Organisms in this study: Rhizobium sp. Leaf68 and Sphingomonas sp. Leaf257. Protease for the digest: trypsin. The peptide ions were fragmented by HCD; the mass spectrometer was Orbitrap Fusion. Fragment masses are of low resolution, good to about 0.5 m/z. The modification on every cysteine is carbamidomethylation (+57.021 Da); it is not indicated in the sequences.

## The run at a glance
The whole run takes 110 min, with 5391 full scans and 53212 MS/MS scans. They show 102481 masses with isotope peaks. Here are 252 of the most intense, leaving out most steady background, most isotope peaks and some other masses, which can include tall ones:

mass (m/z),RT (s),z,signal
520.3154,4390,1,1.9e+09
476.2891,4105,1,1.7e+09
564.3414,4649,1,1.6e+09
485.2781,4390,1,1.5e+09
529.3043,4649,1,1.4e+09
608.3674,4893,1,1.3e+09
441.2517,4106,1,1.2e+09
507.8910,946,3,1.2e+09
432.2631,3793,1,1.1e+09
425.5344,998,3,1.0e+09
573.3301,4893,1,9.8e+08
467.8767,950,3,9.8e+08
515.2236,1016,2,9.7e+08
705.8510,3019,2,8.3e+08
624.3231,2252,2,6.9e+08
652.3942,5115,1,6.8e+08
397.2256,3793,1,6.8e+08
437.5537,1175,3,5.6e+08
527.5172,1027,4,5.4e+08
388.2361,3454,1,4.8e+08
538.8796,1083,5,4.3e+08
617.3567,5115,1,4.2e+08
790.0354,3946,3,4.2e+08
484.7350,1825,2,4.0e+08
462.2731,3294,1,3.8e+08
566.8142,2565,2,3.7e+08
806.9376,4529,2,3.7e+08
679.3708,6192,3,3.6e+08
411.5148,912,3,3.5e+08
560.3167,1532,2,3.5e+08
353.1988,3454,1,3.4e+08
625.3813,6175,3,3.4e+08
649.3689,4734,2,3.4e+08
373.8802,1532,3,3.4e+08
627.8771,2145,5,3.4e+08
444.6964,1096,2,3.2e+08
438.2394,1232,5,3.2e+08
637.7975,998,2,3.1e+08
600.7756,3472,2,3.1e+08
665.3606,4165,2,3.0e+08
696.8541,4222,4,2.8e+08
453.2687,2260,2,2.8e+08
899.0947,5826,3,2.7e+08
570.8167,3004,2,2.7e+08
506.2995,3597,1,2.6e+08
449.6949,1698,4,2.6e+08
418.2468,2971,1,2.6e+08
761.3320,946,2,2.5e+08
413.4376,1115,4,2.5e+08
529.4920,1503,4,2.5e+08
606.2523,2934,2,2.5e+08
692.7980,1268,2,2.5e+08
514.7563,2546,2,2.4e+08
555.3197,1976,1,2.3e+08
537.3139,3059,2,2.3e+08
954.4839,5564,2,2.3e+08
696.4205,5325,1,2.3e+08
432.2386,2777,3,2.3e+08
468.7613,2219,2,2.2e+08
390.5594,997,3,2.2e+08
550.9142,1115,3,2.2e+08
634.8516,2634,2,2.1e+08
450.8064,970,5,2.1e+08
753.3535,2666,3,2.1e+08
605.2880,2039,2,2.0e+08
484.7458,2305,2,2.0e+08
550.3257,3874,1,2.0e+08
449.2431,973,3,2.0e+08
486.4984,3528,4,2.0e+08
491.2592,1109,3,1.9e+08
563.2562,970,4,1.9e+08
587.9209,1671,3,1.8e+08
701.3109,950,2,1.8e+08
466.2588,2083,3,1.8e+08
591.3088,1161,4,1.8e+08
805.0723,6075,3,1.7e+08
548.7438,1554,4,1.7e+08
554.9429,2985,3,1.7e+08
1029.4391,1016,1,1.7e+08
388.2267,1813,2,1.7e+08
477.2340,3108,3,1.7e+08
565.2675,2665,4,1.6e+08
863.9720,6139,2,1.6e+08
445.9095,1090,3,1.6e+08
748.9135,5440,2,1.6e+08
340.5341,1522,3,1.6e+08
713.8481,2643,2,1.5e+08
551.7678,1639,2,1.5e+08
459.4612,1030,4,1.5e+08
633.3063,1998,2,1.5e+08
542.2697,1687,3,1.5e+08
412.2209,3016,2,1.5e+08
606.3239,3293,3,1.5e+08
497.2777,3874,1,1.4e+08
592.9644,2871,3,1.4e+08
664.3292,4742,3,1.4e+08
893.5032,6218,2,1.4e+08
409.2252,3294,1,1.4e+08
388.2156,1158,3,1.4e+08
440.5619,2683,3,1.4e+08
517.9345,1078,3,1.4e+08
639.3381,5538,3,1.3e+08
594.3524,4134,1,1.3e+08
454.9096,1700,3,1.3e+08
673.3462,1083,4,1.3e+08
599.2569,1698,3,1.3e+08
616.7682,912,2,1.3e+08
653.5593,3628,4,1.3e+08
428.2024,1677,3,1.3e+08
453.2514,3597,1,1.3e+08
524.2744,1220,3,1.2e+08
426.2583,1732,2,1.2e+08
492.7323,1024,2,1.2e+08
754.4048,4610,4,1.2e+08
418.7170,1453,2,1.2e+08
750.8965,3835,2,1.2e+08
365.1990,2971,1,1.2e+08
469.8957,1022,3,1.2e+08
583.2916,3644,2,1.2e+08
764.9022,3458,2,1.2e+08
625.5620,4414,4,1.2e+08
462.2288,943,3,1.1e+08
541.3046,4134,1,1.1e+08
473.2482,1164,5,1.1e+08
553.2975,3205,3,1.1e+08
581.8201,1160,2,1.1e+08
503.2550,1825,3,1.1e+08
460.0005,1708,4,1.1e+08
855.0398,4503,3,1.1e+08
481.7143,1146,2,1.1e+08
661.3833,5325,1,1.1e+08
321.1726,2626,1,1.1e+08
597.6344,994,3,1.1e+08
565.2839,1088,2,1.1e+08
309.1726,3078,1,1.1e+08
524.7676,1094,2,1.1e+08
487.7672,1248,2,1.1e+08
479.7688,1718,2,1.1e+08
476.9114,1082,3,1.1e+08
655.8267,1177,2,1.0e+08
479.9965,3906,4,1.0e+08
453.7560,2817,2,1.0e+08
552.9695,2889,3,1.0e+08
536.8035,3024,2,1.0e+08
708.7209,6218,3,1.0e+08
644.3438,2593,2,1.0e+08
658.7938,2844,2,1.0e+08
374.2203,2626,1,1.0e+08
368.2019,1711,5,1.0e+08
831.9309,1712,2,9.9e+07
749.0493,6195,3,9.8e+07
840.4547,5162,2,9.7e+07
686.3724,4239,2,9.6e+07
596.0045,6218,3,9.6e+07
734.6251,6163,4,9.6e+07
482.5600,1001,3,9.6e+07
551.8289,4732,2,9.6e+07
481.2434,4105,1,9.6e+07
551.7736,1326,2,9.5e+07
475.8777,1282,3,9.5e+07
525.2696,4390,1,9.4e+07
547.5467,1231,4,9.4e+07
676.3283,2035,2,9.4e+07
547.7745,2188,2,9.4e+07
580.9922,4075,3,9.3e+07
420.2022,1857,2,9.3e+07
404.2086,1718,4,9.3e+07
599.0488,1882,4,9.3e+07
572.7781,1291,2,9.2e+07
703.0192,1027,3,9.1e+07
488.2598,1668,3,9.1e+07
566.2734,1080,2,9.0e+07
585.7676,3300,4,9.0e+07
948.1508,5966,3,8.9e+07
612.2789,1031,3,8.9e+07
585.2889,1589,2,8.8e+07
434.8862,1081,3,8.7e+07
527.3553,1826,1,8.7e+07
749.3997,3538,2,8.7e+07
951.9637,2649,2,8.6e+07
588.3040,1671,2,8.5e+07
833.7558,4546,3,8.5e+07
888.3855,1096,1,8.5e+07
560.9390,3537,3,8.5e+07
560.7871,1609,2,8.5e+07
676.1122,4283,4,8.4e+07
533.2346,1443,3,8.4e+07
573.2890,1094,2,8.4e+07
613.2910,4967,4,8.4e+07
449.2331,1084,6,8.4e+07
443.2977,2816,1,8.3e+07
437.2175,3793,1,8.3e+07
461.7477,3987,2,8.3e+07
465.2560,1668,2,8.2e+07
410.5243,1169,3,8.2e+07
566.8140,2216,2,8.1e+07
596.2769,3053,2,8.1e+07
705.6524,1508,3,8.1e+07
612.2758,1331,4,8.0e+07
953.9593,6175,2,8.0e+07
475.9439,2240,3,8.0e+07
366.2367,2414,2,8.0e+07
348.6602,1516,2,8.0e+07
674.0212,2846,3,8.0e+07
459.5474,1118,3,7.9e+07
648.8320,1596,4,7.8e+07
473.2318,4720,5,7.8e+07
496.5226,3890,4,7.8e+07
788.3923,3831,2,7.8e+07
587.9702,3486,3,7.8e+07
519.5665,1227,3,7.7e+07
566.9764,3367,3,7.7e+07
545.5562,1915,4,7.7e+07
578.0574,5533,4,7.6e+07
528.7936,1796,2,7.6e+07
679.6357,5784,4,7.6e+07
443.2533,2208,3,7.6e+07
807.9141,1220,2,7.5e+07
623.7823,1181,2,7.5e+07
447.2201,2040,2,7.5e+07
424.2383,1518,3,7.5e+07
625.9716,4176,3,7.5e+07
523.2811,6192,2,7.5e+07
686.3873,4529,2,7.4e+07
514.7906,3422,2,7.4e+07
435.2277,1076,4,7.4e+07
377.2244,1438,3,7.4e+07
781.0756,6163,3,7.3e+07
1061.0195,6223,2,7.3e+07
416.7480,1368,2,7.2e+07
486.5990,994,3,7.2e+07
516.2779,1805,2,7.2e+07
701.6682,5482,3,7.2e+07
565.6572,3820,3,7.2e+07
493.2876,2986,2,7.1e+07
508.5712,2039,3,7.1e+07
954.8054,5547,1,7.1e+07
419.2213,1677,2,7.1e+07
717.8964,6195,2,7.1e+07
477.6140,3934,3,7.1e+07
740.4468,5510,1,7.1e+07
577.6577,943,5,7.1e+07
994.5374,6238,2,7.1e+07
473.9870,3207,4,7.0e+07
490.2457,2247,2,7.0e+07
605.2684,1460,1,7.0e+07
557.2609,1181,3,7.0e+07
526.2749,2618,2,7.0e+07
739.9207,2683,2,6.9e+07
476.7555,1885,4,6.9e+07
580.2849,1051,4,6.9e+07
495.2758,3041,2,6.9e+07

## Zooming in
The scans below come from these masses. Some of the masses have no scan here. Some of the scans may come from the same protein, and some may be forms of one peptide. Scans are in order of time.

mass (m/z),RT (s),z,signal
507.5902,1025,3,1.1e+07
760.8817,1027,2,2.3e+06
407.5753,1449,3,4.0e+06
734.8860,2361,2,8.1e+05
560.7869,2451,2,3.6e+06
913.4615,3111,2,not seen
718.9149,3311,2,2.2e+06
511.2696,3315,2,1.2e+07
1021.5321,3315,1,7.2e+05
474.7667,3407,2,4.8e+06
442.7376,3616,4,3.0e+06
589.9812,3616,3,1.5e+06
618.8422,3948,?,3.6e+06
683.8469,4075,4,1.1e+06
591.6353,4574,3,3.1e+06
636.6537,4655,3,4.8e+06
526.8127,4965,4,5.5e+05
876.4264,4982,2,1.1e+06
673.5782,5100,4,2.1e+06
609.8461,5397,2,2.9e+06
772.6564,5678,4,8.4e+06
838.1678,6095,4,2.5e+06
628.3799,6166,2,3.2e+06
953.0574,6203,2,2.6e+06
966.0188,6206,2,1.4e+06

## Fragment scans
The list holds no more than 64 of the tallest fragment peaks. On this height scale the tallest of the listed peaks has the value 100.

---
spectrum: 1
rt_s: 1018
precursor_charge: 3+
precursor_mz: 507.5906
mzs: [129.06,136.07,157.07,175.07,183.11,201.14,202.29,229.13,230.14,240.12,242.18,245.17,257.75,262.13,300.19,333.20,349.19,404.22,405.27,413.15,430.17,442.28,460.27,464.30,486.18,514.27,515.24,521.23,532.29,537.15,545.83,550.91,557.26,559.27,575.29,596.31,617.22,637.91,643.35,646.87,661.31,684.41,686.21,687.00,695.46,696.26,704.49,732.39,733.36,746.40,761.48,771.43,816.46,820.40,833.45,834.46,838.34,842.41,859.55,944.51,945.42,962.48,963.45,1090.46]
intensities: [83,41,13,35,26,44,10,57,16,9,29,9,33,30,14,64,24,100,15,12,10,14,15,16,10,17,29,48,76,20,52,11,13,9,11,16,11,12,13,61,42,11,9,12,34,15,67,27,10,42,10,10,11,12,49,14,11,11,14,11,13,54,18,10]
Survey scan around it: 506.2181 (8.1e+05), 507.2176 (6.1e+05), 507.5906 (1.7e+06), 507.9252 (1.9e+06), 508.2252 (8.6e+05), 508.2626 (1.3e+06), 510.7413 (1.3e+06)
Candidate: IDTTKETAEQAASR
Estimated probability: 99%
Source protein: Multifunctional fusion protein (cysC, A0A147I3L7, Sphingomonas sanguinis)
Interpreted peaks: 175.07 y1, 262.13 y2, 333.20 y3, 404.22 y4, 532.29 y5, 661.31 y6, 732.39 y7, 833.45 y8, 962.48 y9, 1090.46 y10, 545.83 y10^2, 596.31 y11^2, 646.87 y12^2, 704.49 y13^2, 229.13 b2, 157.07 y1-H2O, 245.17 y2-NH3, 514.27 y5-H2O, 515.24 y5-NH3, 643.35 y6-H2O, 945.42 y9-NH3, 413.15 b4-H2O, 771.43 b7-H2O, 842.41 b8-H2O, 201.14 a2, 559.27 b5 or b10^2, 405.27 y4 iso1, 733.36 y7 iso1, 834.46 y8 iso1, 963.45 y9 iso1

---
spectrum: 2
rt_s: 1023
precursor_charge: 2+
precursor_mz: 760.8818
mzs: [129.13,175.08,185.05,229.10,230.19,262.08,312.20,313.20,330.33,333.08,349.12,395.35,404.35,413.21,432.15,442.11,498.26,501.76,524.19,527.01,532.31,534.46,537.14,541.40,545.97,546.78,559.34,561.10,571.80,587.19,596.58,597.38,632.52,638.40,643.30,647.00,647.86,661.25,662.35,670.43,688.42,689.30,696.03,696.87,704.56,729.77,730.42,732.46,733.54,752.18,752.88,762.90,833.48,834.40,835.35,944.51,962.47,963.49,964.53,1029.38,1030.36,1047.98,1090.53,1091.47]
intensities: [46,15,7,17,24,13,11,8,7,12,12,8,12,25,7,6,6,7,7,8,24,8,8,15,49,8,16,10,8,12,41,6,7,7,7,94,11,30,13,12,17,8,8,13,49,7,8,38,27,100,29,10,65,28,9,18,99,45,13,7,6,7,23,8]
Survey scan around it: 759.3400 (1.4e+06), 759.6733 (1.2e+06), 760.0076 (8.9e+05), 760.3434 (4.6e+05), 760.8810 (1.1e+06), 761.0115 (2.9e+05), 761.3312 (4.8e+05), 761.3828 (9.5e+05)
The same neutral mass as scan 1, at another charge and at about the same time. The peaks in common include that scan's y7, y8, y9, y10, y10^2, y11^2, y12^2 and y13^2.
Candidate: IDTTKETAEQAASR
Estimated probability: 99%
Source protein: Multifunctional fusion protein (cysC, A0A147I3L7, Sphingomonas sanguinis)
Interpreted peaks: 175.08 y1, 262.08 y2, 333.08 y3, 404.35 y4, 532.31 y5, 661.25 y6, 732.46 y7, 833.48 y8, 962.47 y9, 1090.53 y10, 545.97 y10^2, 596.58 y11^2, 647.00 y12^2, 704.56 y13^2, 229.10 b2, 330.33 b3, 559.34 b5, 688.42 b6, 395.35 b7^2, 643.30 y6-H2O, 944.51 y9-H2O, 312.20 b3-H2O, 413.21 b4-H2O, 541.40 b5-H2O, 670.43 b6-H2O, 752.18 p-H2O^2, 662.35 y6 iso1, 689.30 b6 iso1, 834.40 y8 iso1, 963.49 y9 iso1, 1091.47 y10 iso1

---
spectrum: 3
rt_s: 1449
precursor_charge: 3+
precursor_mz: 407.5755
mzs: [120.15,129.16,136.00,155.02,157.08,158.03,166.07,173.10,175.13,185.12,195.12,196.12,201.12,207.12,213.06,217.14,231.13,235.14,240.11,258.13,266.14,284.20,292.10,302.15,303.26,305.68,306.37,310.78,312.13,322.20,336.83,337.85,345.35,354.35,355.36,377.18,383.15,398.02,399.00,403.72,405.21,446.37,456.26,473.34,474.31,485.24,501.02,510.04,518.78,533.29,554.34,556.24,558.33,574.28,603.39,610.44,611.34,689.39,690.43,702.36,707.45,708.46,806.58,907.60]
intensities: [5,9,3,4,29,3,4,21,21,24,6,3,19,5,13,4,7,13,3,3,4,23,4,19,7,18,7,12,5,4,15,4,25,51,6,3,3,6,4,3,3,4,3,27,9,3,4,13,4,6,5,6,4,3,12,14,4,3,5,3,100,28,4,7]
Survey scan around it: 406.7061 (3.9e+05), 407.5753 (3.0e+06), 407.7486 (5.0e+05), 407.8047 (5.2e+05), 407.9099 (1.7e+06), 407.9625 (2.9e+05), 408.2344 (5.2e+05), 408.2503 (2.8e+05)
Candidate: IAETVPHGLKR
Estimated probability: 99%
Source protein: Diacylglycerol kinase family protein (N4G62_06735, A0ABU5LP63, Sphingomonas sanguinis)
Interpreted peaks: 175.13 y1, 473.34 y4, 610.44 y5, 305.68 y5^2, 707.45 y6, 354.35 y6^2, 806.58 y7, 907.60 y8, 518.78 y9^2, 554.34 y10^2, 185.12 b2, 456.26 y4-NH3, 690.43 y6-NH3, 510.04 y9-H2O^2, 157.08 y1-H2O or a2, 474.31 y4 iso1, 708.46 y6 iso1

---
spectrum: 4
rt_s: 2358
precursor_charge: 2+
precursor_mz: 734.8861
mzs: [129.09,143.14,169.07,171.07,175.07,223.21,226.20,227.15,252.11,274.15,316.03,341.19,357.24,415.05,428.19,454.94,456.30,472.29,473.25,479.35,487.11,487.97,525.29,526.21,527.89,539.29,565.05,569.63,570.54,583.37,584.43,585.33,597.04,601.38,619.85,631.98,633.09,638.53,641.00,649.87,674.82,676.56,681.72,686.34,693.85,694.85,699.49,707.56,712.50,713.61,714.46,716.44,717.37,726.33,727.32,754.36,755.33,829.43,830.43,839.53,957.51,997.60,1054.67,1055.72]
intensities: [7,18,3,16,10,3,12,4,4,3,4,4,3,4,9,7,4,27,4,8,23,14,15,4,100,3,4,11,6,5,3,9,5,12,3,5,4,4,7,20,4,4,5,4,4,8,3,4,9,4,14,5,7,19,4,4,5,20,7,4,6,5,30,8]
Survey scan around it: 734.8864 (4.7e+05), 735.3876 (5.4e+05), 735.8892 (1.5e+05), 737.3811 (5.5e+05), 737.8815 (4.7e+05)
Candidate: AVEDPKDLEPTVR
Estimated probability: 99%
Source protein: Diacylglycerol kinase family protein (N4G62_06735, A0ABU5LP63, Sphingomonas sanguinis)
Interpreted peaks: 175.07 y1, 274.15 y2, 472.29 y4, 601.38 y5, 714.46 y6, 829.43 y7, 957.51 y8, 479.35 y8^2, 1054.67 y9, 527.89 y9^2, 585.33 y10^2, 649.87 y11^2, 699.49 y12^2, 171.07 b2, 755.33 b7, 997.60 b9, 357.24 y3-H2O, 583.37 y5-H2O, 143.14 a2, 473.25 y4 iso1, 830.43 y7 iso1, 1055.72 y9 iso1

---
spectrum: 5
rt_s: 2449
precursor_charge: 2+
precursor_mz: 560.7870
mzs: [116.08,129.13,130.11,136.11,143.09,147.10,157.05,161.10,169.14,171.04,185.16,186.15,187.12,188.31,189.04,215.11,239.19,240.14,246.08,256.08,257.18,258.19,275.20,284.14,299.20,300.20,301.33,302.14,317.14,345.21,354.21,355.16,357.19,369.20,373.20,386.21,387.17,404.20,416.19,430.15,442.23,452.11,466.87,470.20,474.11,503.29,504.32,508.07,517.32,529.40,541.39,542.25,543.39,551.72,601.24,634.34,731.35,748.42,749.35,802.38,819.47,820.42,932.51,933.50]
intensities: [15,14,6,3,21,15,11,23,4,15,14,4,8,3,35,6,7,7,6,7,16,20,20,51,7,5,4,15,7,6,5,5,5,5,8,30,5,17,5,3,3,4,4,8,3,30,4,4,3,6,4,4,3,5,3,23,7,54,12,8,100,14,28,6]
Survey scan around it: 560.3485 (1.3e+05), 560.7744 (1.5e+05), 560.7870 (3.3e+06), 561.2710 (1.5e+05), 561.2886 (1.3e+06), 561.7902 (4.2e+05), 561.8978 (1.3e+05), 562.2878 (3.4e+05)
Candidate: STIANMVEQK
Estimated probability: 99%
Source protein: Multifunctional fusion protein (cysC, A0A147I3L7, Sphingomonas sanguinis)
Interpreted peaks: 147.10 y1, 275.20 y2, 404.20 y3, 503.29 y4, 634.34 y5, 748.42 y6, 819.47 y7, 932.51 y8, 466.87 y8^2, 517.32 y9^2, 189.04 b2, 302.14 b3, 373.20 b4, 129.13 y1-H2O, 257.18 y2-H2O, 258.19 y2-NH3, 386.21 y3-H2O, 731.35 y6-NH3, 802.38 y7-NH3, 171.04 b2-H2O, 284.14 b3-H2O, 355.16 b4-H2O, 470.20 b5-NH3, 601.24 b6-NH3, 161.10 a2, 345.21 a4, 504.32 y4 iso1, 749.35 y6 iso1, 820.42 y7 iso1, 933.50 y8 iso1

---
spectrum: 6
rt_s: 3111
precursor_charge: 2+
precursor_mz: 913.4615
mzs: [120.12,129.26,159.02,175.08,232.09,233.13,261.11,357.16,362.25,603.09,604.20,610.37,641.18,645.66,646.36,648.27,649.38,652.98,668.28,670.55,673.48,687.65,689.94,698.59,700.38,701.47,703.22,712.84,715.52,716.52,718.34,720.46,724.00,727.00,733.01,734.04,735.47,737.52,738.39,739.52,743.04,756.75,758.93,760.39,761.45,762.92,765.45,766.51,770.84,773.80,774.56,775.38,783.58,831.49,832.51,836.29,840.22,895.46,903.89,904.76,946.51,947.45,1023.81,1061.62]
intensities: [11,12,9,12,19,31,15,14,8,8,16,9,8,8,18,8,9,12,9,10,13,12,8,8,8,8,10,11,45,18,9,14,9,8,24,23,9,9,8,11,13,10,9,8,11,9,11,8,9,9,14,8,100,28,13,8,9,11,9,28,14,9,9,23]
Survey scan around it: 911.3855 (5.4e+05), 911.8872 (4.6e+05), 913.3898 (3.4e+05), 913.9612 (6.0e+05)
Candidate: FITCGSVDDGKSTLIGR
Estimated probability: 99%
Source protein: Multifunctional fusion protein (cysC, A0A147I3L7, Sphingomonas sanguinis)
Interpreted peaks: 175.08 y1, 232.09 y2, 646.36 y6, 774.56 y7, 831.49 y8, 946.51 y9, 1061.62 y10, 652.98 y13^2, 783.58 y15^2, 261.11 b2, 362.25 b3, 765.45 b7, 648.27 b6-H2O, 233.13 a2, 775.38 y7 iso1, 832.51 y8 iso1, 947.45 y9 iso1

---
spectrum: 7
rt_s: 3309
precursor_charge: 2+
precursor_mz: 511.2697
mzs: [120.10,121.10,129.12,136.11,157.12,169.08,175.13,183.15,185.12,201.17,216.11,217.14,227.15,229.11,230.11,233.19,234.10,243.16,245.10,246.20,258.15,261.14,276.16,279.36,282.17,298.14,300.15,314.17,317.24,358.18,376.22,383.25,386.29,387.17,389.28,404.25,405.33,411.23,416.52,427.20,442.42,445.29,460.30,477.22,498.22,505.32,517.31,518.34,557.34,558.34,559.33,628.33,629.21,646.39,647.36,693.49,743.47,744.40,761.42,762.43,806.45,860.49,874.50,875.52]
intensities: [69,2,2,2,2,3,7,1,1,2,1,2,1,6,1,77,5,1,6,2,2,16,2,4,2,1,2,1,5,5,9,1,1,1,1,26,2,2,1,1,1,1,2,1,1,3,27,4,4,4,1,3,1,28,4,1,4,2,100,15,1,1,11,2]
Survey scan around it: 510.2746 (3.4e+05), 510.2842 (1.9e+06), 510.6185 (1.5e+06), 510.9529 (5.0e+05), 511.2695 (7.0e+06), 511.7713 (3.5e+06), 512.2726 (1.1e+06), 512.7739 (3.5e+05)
Candidate: FLDELSAAR
Estimated probability: 99%
Source protein: DUF2076 domain-containing protein (N4G62_00250, A0ABU5LKJ9, Sphingomonas sanguinis)
Interpreted peaks: 175.13 y1, 246.20 y2, 317.24 y3, 404.25 y4, 517.31 y5, 646.39 y6, 761.42 y7, 874.50 y8, 261.14 b2, 376.22 b3, 505.32 b4, 157.12 y1-H2O, 229.11 y2-NH3, 628.33 y6-H2O, 743.47 y7-H2O, 358.18 b3-H2O, 233.19 a2, 405.33 y4 iso1, 518.34 y5 iso1, 629.21 y6-H2O iso1, 647.36 y6 iso1, 762.43 y7 iso1, 875.52 y8 iso1

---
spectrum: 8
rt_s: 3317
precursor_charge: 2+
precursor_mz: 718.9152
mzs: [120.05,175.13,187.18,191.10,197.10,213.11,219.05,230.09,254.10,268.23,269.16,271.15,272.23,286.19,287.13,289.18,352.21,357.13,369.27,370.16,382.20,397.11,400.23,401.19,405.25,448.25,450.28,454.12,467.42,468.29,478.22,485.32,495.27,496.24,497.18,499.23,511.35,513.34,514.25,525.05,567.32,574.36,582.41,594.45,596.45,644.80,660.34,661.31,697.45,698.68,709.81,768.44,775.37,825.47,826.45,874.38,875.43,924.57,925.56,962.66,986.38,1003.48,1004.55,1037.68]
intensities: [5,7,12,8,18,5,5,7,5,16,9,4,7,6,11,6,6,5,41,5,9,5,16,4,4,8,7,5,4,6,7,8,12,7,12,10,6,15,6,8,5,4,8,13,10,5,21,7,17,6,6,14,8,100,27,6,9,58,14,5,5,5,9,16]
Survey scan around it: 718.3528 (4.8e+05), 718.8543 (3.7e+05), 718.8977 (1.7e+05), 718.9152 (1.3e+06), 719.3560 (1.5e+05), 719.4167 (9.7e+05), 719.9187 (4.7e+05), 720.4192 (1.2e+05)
Candidate: LGTQLVGATVQPPR
Estimated probability: 99%
Source protein: Multifunctional fusion protein (cysC, A0A147I3L7, Sphingomonas sanguinis)
Interpreted peaks: 175.13 y1, 369.27 y3, 497.18 y4, 596.45 y5, 697.45 y6, 768.44 y7, 825.47 y8, 924.57 y9, 1037.68 y10, 400.23 b4, 513.34 b5, 352.21 y3-NH3, 382.20 b4-H2O, 495.27 b5-H2O, 594.45 b6-H2O, 485.32 a5, 370.16 y3 iso1, 401.19 b4 iso1, 514.25 b5 iso1, 826.45 y8 iso1, 925.56 y9 iso1

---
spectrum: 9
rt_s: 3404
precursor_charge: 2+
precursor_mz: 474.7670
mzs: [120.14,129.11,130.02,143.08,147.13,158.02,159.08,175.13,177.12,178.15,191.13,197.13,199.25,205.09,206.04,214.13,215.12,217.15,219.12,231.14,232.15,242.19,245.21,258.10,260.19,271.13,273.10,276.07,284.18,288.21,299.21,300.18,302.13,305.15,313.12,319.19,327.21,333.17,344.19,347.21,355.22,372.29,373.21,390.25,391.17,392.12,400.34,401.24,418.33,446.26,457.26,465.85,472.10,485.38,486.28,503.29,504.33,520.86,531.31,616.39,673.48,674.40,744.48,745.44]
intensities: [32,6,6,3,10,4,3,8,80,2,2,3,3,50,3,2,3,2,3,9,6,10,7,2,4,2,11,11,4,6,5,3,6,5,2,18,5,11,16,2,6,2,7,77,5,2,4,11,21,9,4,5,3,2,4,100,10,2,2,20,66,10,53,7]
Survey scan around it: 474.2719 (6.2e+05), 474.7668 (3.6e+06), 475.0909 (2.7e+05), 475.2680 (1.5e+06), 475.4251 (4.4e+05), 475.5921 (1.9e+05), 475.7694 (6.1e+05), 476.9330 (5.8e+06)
Candidate: GFAGLIASGR
Estimated probability: 99%
Source protein: Multifunctional fusion protein (cysC, A0A147I3L7, Sphingomonas sanguinis)
Interpreted peaks: 175.13 y1, 232.15 y2, 319.19 y3, 390.25 y4, 503.29 y5, 616.39 y6, 673.48 y7, 744.48 y8, 205.09 b2, 276.07 b3, 333.17 b4, 446.26 b5, 214.13 y2-H2O, 215.12 y2-NH3, 302.13 y3-NH3, 372.29 y4-H2O, 485.38 y5-H2O, 486.28 y5-NH3, 258.10 b3-H2O, 177.12 a2, 305.15 a4, 531.31 a6, 120.14 immonium F, 391.17 y4 iso1, 504.33 y5 iso1, 674.40 y7 iso1, 745.44 y8 iso1

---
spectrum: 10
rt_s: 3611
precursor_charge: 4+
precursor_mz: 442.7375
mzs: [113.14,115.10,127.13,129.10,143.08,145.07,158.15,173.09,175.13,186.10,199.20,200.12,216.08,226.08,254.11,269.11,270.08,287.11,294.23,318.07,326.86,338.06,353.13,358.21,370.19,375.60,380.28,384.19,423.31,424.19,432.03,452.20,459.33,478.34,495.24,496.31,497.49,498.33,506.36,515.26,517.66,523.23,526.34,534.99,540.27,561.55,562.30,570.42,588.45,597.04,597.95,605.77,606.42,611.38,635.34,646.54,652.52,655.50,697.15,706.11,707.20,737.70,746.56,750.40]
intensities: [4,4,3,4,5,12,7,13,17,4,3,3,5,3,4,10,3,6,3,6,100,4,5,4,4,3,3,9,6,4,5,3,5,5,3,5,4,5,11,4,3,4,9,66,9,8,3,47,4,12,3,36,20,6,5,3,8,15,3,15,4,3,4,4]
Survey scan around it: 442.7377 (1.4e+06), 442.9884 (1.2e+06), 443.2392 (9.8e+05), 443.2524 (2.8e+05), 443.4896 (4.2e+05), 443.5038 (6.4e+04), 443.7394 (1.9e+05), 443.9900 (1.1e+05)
Candidate: ATNATVAAGMIDHALRR
Estimated probability: 99%
Source protein: Multifunctional fusion protein (cysC, A0A147I3L7, Sphingomonas sanguinis)
Interpreted peaks: 175.13 y1, 515.26 y4, 652.52 y5, 326.86 y5^2, 384.19 y6^2, 506.36 y8^2, 534.99 y9^2, 570.42 y10^2, 605.77 y11^2, 655.50 y12^2, 706.11 y13^2, 173.09 b2, 287.11 b3, 358.21 b4, 459.33 b5, 561.55 y10-H2O^2, 597.04 y11-H2O^2, 269.11 b3-H2O, 540.27 b6-H2O, 145.07 a2

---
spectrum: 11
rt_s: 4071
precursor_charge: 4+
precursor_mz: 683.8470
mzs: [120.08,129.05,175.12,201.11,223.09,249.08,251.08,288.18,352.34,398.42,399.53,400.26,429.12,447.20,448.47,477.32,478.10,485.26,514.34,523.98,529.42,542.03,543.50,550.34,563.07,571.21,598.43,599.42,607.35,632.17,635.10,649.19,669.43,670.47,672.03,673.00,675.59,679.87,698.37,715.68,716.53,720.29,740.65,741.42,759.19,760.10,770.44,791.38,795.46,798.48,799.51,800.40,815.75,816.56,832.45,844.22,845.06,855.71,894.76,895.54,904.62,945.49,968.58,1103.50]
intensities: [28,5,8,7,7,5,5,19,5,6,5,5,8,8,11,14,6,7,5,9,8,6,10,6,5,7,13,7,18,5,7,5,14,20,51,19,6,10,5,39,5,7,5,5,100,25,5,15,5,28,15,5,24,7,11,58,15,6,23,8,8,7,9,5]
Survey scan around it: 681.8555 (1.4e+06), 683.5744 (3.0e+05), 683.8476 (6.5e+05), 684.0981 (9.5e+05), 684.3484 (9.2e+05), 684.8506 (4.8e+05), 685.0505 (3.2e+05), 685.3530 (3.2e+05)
Candidate: ARAGEIAEFTGISSPYEAPDRPEIR
Estimated probability: 99%
Source protein: a variant or close relative of Multifunctional fusion protein (cysC, A0A147I3L7, Sphingomonas sanguinis)
Interpreted peaks: 175.12 y1, 288.18 y2, 514.34 y4, 670.47 y5, 542.03 y9^2, 672.03 y11^2, 715.68 y12^2, 759.19 y13^2, 844.22 y15^2, 894.76 y16^2, 485.26 b5, 598.43 b6, 669.43 b7, 798.48 b8, 945.49 b9, 523.98 b10^2, 1103.50 b11, 770.44 a8, 477.32 y8^2 or y12^3, 815.75 y14^2 or b23^3, 120.08 immonium F, 799.51 b8 iso1

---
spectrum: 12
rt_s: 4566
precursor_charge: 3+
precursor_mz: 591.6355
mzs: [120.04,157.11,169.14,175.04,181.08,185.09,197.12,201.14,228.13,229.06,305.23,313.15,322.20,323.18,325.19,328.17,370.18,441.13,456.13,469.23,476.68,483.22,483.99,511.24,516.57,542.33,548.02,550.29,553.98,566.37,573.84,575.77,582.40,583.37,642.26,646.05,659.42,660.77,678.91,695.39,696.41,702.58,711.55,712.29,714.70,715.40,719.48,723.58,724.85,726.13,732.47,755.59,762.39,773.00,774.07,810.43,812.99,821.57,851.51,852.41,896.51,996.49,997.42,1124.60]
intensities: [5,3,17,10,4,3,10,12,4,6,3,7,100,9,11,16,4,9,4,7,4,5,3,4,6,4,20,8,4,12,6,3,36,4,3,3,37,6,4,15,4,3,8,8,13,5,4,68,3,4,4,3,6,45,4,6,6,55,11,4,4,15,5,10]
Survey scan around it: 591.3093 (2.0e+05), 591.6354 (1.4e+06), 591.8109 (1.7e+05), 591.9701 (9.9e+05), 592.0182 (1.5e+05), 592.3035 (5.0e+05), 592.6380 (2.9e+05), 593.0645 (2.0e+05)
Candidate: MPVQWVNRPDLDFR
Estimated probability: 99%
Source protein: Multifunctional fusion protein (cysC, A0A147I3L7, Sphingomonas sanguinis)
Interpreted peaks: 175.04 y1, 322.20 y2, 550.29 y4, 762.39 y6, 566.37 y9^2, 659.42 y10^2, 723.58 y11^2, 773.00 y12^2, 821.57 y13^2, 548.02 y13^3, 229.06 b2, 328.17 b3, 456.13 b4, 642.26 b5, 157.11 y1-H2O, 305.23 y2-NH3, 201.14 a2, 714.70 y11-H2O^2 or y11-NH3^2, 120.04 immonium F

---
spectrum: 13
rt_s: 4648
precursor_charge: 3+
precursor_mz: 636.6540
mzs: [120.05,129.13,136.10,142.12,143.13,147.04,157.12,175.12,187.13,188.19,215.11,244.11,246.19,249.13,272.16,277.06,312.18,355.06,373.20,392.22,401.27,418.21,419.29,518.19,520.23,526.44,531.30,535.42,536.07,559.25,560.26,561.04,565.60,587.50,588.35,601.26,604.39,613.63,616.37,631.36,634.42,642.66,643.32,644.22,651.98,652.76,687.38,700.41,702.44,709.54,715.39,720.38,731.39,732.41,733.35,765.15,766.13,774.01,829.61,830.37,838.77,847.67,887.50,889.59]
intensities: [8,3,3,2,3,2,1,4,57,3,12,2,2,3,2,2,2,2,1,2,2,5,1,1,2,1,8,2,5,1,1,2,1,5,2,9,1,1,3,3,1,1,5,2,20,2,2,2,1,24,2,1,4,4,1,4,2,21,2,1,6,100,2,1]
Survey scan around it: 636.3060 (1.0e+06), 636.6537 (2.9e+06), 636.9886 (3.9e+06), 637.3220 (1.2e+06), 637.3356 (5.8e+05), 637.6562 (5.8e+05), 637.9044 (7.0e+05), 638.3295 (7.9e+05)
Candidate: TIFEDQLSQLEADSRR
Estimated probability: 99%
Source protein: Multifunctional fusion protein (cysC, A0A147I3L7, Sphingomonas sanguinis)
Interpreted peaks: 175.12 y1, 418.21 y3, 531.30 y9^2, 651.98 y11^2, 709.54 y12^2, 774.01 y13^2, 847.67 y14^2, 215.11 b2, 187.13 a2, 120.05 immonium F, 419.29 y3 iso1

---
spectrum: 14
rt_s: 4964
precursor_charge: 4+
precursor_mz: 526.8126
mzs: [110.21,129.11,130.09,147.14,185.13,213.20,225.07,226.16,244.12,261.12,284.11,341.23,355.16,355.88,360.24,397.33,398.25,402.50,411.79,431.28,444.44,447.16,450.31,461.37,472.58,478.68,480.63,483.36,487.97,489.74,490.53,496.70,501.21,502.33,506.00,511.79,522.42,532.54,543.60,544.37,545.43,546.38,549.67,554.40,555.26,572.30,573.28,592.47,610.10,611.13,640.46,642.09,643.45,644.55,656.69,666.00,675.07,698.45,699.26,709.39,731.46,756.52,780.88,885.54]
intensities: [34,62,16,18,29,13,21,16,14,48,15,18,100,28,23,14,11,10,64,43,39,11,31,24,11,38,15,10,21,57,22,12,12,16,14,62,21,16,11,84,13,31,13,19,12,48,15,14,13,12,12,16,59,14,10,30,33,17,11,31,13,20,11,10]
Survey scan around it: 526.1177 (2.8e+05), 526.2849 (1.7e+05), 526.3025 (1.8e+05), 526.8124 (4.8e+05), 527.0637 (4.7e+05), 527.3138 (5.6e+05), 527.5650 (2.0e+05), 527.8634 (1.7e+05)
Candidate: HSYLAHLVGIKEIVLAVNK
Estimated probability: 99%
Source protein: Multifunctional fusion protein (cysC, A0A147I3L7, Sphingomonas sanguinis)
Interpreted peaks: 147.14 y1, 261.12 y2, 360.24 y3, 431.28 y4, 544.37 y5, 643.45 y6, 756.52 y7, 885.54 y8, 592.47 y11^2, 642.09 y12^2, 698.45 y13^2, 511.79 y14^3, 225.07 b2, 501.21 b4, 572.30 b5, 709.39 b6, 355.16 b6^2, 411.79 b7^2, 461.37 b8^2, 489.74 b9^2, 546.38 b10^2, 675.07 b12^2, 450.31 b12^3, 731.46 b13^2, 780.88 b14^2, 129.11 y1-H2O, 244.12 y2-NH3, 666.00 b12-H2O^2, 522.42 p-H2O^4, 110.21 immonium H, 545.43 y5 iso1, 573.28 b5 iso1, 644.55 y6 iso1

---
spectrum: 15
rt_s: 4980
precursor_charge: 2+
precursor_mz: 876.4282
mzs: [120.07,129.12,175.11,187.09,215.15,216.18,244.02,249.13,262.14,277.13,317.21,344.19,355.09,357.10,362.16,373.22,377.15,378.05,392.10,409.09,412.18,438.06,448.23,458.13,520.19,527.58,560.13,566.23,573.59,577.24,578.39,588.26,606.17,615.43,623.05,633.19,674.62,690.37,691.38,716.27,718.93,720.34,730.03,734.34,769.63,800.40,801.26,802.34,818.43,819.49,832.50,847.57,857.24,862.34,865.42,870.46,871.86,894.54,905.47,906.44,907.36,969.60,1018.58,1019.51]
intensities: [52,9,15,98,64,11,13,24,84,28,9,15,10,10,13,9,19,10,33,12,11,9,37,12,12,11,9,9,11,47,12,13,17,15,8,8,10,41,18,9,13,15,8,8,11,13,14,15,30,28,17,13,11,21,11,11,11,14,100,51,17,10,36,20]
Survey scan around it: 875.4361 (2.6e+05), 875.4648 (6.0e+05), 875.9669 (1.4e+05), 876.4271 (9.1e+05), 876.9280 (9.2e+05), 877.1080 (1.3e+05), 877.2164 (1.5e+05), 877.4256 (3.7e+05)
Against scan 13, this peptide measures about 156.10 Da lighter. Shared peaks include that scan's b2 and y1. Shifted by that mass: that scan's y3 to 262.14 (y2 here).
Candidate: TIFEDQLSQLEADSR
Estimated probability: 99%
Source protein: Multifunctional fusion protein (cysC, A0A147I3L7, Sphingomonas sanguinis)
Interpreted peaks: 175.11 y1, 262.14 y2, 377.15 y3, 448.23 y4, 577.24 y5, 690.37 y6, 818.43 y7, 905.47 y8, 1018.58 y9, 215.15 b2, 362.16 b3, 606.17 b5, 734.34 b6, 847.57 b7, 800.40 y7-H2O, 344.19 b3-H2O, 588.26 b5-H2O, 716.27 b6-H2O, 187.09 a2, 120.07 immonium F, 578.39 y5 iso1, 691.38 y6 iso1, 906.44 y8 iso1, 1019.51 y9 iso1

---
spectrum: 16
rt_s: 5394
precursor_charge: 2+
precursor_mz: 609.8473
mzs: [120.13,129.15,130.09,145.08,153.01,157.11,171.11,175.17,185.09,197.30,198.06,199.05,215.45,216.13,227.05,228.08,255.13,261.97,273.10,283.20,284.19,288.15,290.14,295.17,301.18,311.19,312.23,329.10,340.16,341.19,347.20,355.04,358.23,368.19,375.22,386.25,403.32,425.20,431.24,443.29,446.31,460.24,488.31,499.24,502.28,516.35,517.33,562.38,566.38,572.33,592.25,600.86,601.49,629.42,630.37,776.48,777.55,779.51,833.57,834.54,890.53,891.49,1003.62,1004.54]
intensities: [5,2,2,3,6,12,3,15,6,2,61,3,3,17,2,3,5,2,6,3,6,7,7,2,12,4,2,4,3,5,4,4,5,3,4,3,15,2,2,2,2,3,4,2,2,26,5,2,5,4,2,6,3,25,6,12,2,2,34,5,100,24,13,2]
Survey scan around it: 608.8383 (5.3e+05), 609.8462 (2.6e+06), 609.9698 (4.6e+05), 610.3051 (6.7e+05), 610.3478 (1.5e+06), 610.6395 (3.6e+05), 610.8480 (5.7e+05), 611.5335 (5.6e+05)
Candidate: GSALGGFILIDR
Estimated probability: 99%
Source protein: Multifunctional fusion protein (cysC, A0A147I3L7, Sphingomonas sanguinis)
Interpreted peaks: 175.17 y1, 290.14 y2, 403.32 y3, 516.35 y4, 629.42 y5, 776.48 y6, 833.57 y7, 890.53 y8, 1003.62 y9, 502.28 y9^2, 145.08 b2, 216.13 b3, 443.29 b6, 157.11 y1-H2O, 273.10 y2-NH3, 198.06 b3-H2O, 311.19 b4-H2O, 368.19 b5-H2O, 425.20 b6-H2O, 572.33 b7-H2O, 301.18 a4, 358.23 a5, 600.86 p-H2O^2, 120.13 immonium F, 517.33 y4 iso1, 630.37 y5 iso1, 777.55 y6 iso1, 834.54 y7 iso1, 891.49 y8 iso1, 1004.54 y9 iso1

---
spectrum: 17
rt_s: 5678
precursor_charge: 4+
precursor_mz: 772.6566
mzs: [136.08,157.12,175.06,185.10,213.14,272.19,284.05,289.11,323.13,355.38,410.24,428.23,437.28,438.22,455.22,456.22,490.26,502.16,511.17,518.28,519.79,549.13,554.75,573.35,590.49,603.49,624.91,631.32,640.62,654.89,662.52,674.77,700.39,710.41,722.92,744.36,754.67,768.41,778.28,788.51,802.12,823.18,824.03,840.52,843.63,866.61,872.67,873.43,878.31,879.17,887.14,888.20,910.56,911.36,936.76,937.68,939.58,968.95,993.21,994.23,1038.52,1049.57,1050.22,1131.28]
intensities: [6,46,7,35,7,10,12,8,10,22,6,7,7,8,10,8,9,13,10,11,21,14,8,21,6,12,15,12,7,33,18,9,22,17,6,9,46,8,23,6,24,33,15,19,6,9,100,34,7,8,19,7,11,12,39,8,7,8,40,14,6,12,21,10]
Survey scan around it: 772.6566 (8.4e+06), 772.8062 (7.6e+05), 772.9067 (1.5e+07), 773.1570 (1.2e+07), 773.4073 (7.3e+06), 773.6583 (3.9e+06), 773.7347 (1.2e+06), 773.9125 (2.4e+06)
Candidate: ALSSNPDAAYLLVQHAIVADQSLHAAQQR
Estimated probability: 99%
Source protein: DUF2076 domain-containing protein (N4G62_00250, A0ABU5LKJ9, Sphingomonas sanguinis)
Interpreted peaks: 175.06 y1, 502.16 y4, 573.35 y5, 710.41 y6, 910.56 y8, 1038.52 y9, 519.79 y9^2, 549.13 y15^3, 887.14 y16^2, 936.76 y17^2, 624.91 y17^3, 993.21 y18^2, 1049.57 y19^2, 700.39 y19^3, 1131.28 y20^2, 778.28 y21^3, 802.12 y22^3, 872.67 y24^3, 939.58 y26^3, 185.10 b2, 272.19 b3, 455.22 b5-H2O, 157.12 a2 or y1-H2O, 662.52 y12^2 or y18^3, 754.67 y14^2 or y20^3, 823.18 y15^2 or y7, 768.41 p-H2O^4, 136.08 immonium Y

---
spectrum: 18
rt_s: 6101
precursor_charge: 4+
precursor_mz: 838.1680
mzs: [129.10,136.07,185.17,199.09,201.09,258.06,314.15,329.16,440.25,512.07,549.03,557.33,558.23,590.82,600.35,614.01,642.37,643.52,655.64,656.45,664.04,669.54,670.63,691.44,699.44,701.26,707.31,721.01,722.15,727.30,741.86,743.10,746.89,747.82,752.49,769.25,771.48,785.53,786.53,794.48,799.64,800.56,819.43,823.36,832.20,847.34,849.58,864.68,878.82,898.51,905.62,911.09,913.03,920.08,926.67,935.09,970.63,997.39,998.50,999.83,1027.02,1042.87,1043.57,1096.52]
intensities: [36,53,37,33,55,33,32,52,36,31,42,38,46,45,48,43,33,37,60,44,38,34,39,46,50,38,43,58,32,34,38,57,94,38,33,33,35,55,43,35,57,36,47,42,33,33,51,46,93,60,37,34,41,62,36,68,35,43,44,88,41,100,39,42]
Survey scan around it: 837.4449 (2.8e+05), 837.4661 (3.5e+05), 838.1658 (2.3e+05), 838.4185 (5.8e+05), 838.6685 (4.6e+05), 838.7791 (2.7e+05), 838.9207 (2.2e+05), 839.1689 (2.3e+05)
Candidate: ISNGPYHGGTELVDAAAVDSGEIVVQAVCGHVK
Estimated probability: 99%
Source protein: Diacylglycerol kinase family protein (N4G62_06735, A0ABU5LP63, Sphingomonas sanguinis)
Interpreted peaks: 440.25 y4, 600.35 y5, 699.44 y6, 898.51 y8, 997.39 y9, 1096.52 y10, 920.08 y18^2, 201.09 b2, 721.01 b14^2, 614.01 b12^2 or y18^3, 136.07 immonium Y

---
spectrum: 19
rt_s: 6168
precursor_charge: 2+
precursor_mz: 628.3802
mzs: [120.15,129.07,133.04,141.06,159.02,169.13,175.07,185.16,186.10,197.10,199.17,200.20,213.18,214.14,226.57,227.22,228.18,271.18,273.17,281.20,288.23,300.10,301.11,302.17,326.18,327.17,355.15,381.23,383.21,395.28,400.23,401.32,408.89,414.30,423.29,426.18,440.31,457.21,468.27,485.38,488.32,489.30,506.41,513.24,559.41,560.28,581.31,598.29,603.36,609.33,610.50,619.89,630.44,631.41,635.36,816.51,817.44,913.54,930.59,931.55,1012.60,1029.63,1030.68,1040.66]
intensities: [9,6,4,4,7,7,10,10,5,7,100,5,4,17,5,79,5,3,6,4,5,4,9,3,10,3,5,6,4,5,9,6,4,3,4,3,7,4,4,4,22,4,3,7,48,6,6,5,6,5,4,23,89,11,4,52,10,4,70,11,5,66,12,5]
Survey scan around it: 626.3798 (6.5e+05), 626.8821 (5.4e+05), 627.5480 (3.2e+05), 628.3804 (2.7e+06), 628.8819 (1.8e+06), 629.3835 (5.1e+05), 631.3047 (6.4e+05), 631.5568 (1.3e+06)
Candidate: LIVNWAASILR
Estimated probability: 99%
Source protein: Diacylglycerol kinase family protein (N4G62_06735, A0ABU5LP63, Sphingomonas sanguinis)
Interpreted peaks: 175.07 y1, 288.23 y2, 401.32 y3, 488.32 y4, 559.41 y5, 630.44 y6, 816.51 y7, 408.89 y7^2, 930.59 y8, 1029.63 y9, 227.22 b2, 326.18 b3, 440.31 b4, 913.54 y8-NH3, 1012.60 y9-NH3, 423.29 b4-NH3, 609.33 b5-NH3, 199.17 a2, 400.23 y7-H2O^2 or y7-NH3^2, 489.30 y4 iso1, 560.28 y5 iso1, 631.41 y6 iso1, 817.44 y7 iso1, 931.55 y8 iso1, 1030.68 y9 iso1

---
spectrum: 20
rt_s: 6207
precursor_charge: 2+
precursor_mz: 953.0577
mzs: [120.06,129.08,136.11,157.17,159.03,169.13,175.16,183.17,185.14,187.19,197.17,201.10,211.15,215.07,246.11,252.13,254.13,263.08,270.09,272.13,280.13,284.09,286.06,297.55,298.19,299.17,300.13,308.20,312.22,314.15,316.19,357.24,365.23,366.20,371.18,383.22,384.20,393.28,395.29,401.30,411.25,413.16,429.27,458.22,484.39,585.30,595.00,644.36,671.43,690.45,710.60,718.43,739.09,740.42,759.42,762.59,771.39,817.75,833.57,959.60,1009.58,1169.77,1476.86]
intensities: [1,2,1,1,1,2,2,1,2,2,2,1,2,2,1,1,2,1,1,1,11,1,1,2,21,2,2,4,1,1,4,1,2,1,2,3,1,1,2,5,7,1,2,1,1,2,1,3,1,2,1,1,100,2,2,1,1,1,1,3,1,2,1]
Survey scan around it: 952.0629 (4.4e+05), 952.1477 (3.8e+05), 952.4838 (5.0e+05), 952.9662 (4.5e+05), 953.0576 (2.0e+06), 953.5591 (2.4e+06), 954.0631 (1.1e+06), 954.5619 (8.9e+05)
Candidate: LTTIPPLPISIDGEVLAR
Estimated probability: 99%
Source protein: Diacylglycerol kinase family protein (N4G62_06735, A0ABU5LP63, Sphingomonas sanguinis)
Interpreted peaks: 175.16 y1, 644.36 y6, 959.60 y9, 739.09 y14^2, 215.07 b2, 316.19 b3, 197.17 b2-H2O, 298.19 b3-H2O, 411.25 b4-H2O, 401.30 a4

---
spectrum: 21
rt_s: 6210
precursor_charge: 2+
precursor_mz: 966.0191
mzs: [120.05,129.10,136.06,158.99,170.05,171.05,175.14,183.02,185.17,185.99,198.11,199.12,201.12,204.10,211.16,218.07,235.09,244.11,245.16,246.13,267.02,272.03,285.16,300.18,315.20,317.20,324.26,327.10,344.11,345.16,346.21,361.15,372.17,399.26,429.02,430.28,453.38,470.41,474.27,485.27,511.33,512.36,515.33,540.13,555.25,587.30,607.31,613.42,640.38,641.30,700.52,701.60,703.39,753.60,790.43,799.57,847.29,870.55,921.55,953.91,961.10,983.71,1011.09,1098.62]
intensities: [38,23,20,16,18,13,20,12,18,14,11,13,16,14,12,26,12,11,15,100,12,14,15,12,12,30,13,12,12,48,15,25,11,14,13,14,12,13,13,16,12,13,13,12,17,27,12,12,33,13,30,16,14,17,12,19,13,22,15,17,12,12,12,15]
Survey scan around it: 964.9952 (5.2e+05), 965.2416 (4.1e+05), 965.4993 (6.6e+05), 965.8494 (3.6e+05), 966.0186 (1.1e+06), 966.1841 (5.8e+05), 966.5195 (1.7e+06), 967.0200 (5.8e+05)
Candidate: NMVTGASTADLAVILIDAR
Estimated probability: 99%
Source protein: Multifunctional fusion protein (cysC, A0A147I3L7, Sphingomonas sanguinis)
Interpreted peaks: 175.14 y1, 361.15 y3, 474.27 y4, 587.30 y5, 700.52 y6, 799.57 y7, 870.55 y8, 983.71 y9, 1098.62 y10, 345.16 b3, 327.10 b3-H2O, 485.27 b5-H2O, 218.07 a2, 317.20 a3, 246.13 y2 or b2, 701.60 y6 iso1

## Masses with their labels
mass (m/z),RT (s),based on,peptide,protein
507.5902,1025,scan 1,IDTTKETAEQAASR,cysC
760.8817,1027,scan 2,IDTTKETAEQAASR,cysC
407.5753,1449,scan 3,IAETVPHGLKR,Diacylglycerol kinase family protein (A0ABU5LP63)
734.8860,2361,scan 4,AVEDPKDLEPTVR,Diacylglycerol kinase family protein (A0ABU5LP63)
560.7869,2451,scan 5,STIANMVEQK,cysC
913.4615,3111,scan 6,FITCGSVDDGKSTLIGR,cysC
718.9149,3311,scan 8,LGTQLVGATVQPPR,cysC
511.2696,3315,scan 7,FLDELSAAR,DUF2076 domain-containing protein (A0ABU5LKJ9)
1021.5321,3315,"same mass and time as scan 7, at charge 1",FLDELSAAR,DUF2076 domain-containing protein (A0ABU5LKJ9)
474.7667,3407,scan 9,GFAGLIASGR,cysC
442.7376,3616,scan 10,ATNATVAAGMIDHALRR,cysC
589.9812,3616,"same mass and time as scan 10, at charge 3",ATNATVAAGMIDHALRR,cysC
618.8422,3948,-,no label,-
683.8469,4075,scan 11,ARAGEIAEFTGISSPYEAPDRPEIR,a variant or close relative of cysC
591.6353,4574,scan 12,MPVQWVNRPDLDFR,cysC
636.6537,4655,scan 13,TIFEDQLSQLEADSRR,cysC
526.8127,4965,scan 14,HSYLAHLVGIKEIVLAVNK,cysC
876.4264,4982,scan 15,TIFEDQLSQLEADSR,cysC
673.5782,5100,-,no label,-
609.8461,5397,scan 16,GSALGGFILIDR,cysC
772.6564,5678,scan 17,ALSSNPDAAYLLVQHAIVADQSLHAAQQR,DUF2076 domain-containing protein (A0ABU5LKJ9)
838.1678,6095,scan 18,ISNGPYHGGTELVDAAAVDSGEIVVQAVCGHVK,Diacylglycerol kinase family protein (A0ABU5LP63)
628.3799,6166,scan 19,LIVNWAASILR,Diacylglycerol kinase family protein (A0ABU5LP63)
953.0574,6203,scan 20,LTTIPPLPISIDGEVLAR,Diacylglycerol kinase family protein (A0ABU5LP63)
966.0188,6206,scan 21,NMVTGASTADLAVILIDAR,cysC

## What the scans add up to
- Scans 1, 2, 5, 6, 8, 9, 10, 11, 12, 13, 14, 15, 16 and 21: 13 peptides of Multifunctional fusion protein (cysC, A0A147I3L7, Sphingomonas sanguinis) or of its close relatives.
- Scans 3, 4, 18, 19 and 20: 5 peptides of Diacylglycerol kinase family protein (N4G62_06735, A0ABU5LP63, Sphingomonas sanguinis). These scans cover residues 32-44, 135-145, 186-218, 221-231 and 249-266 of its 285 residues.
- Scans 7 and 17: 2 peptides of DUF2076 domain-containing protein (N4G62_00250, A0ABU5LKJ9, Sphingomonas sanguinis). These scans cover residues 12-20 and 35-63 of its 195 residues.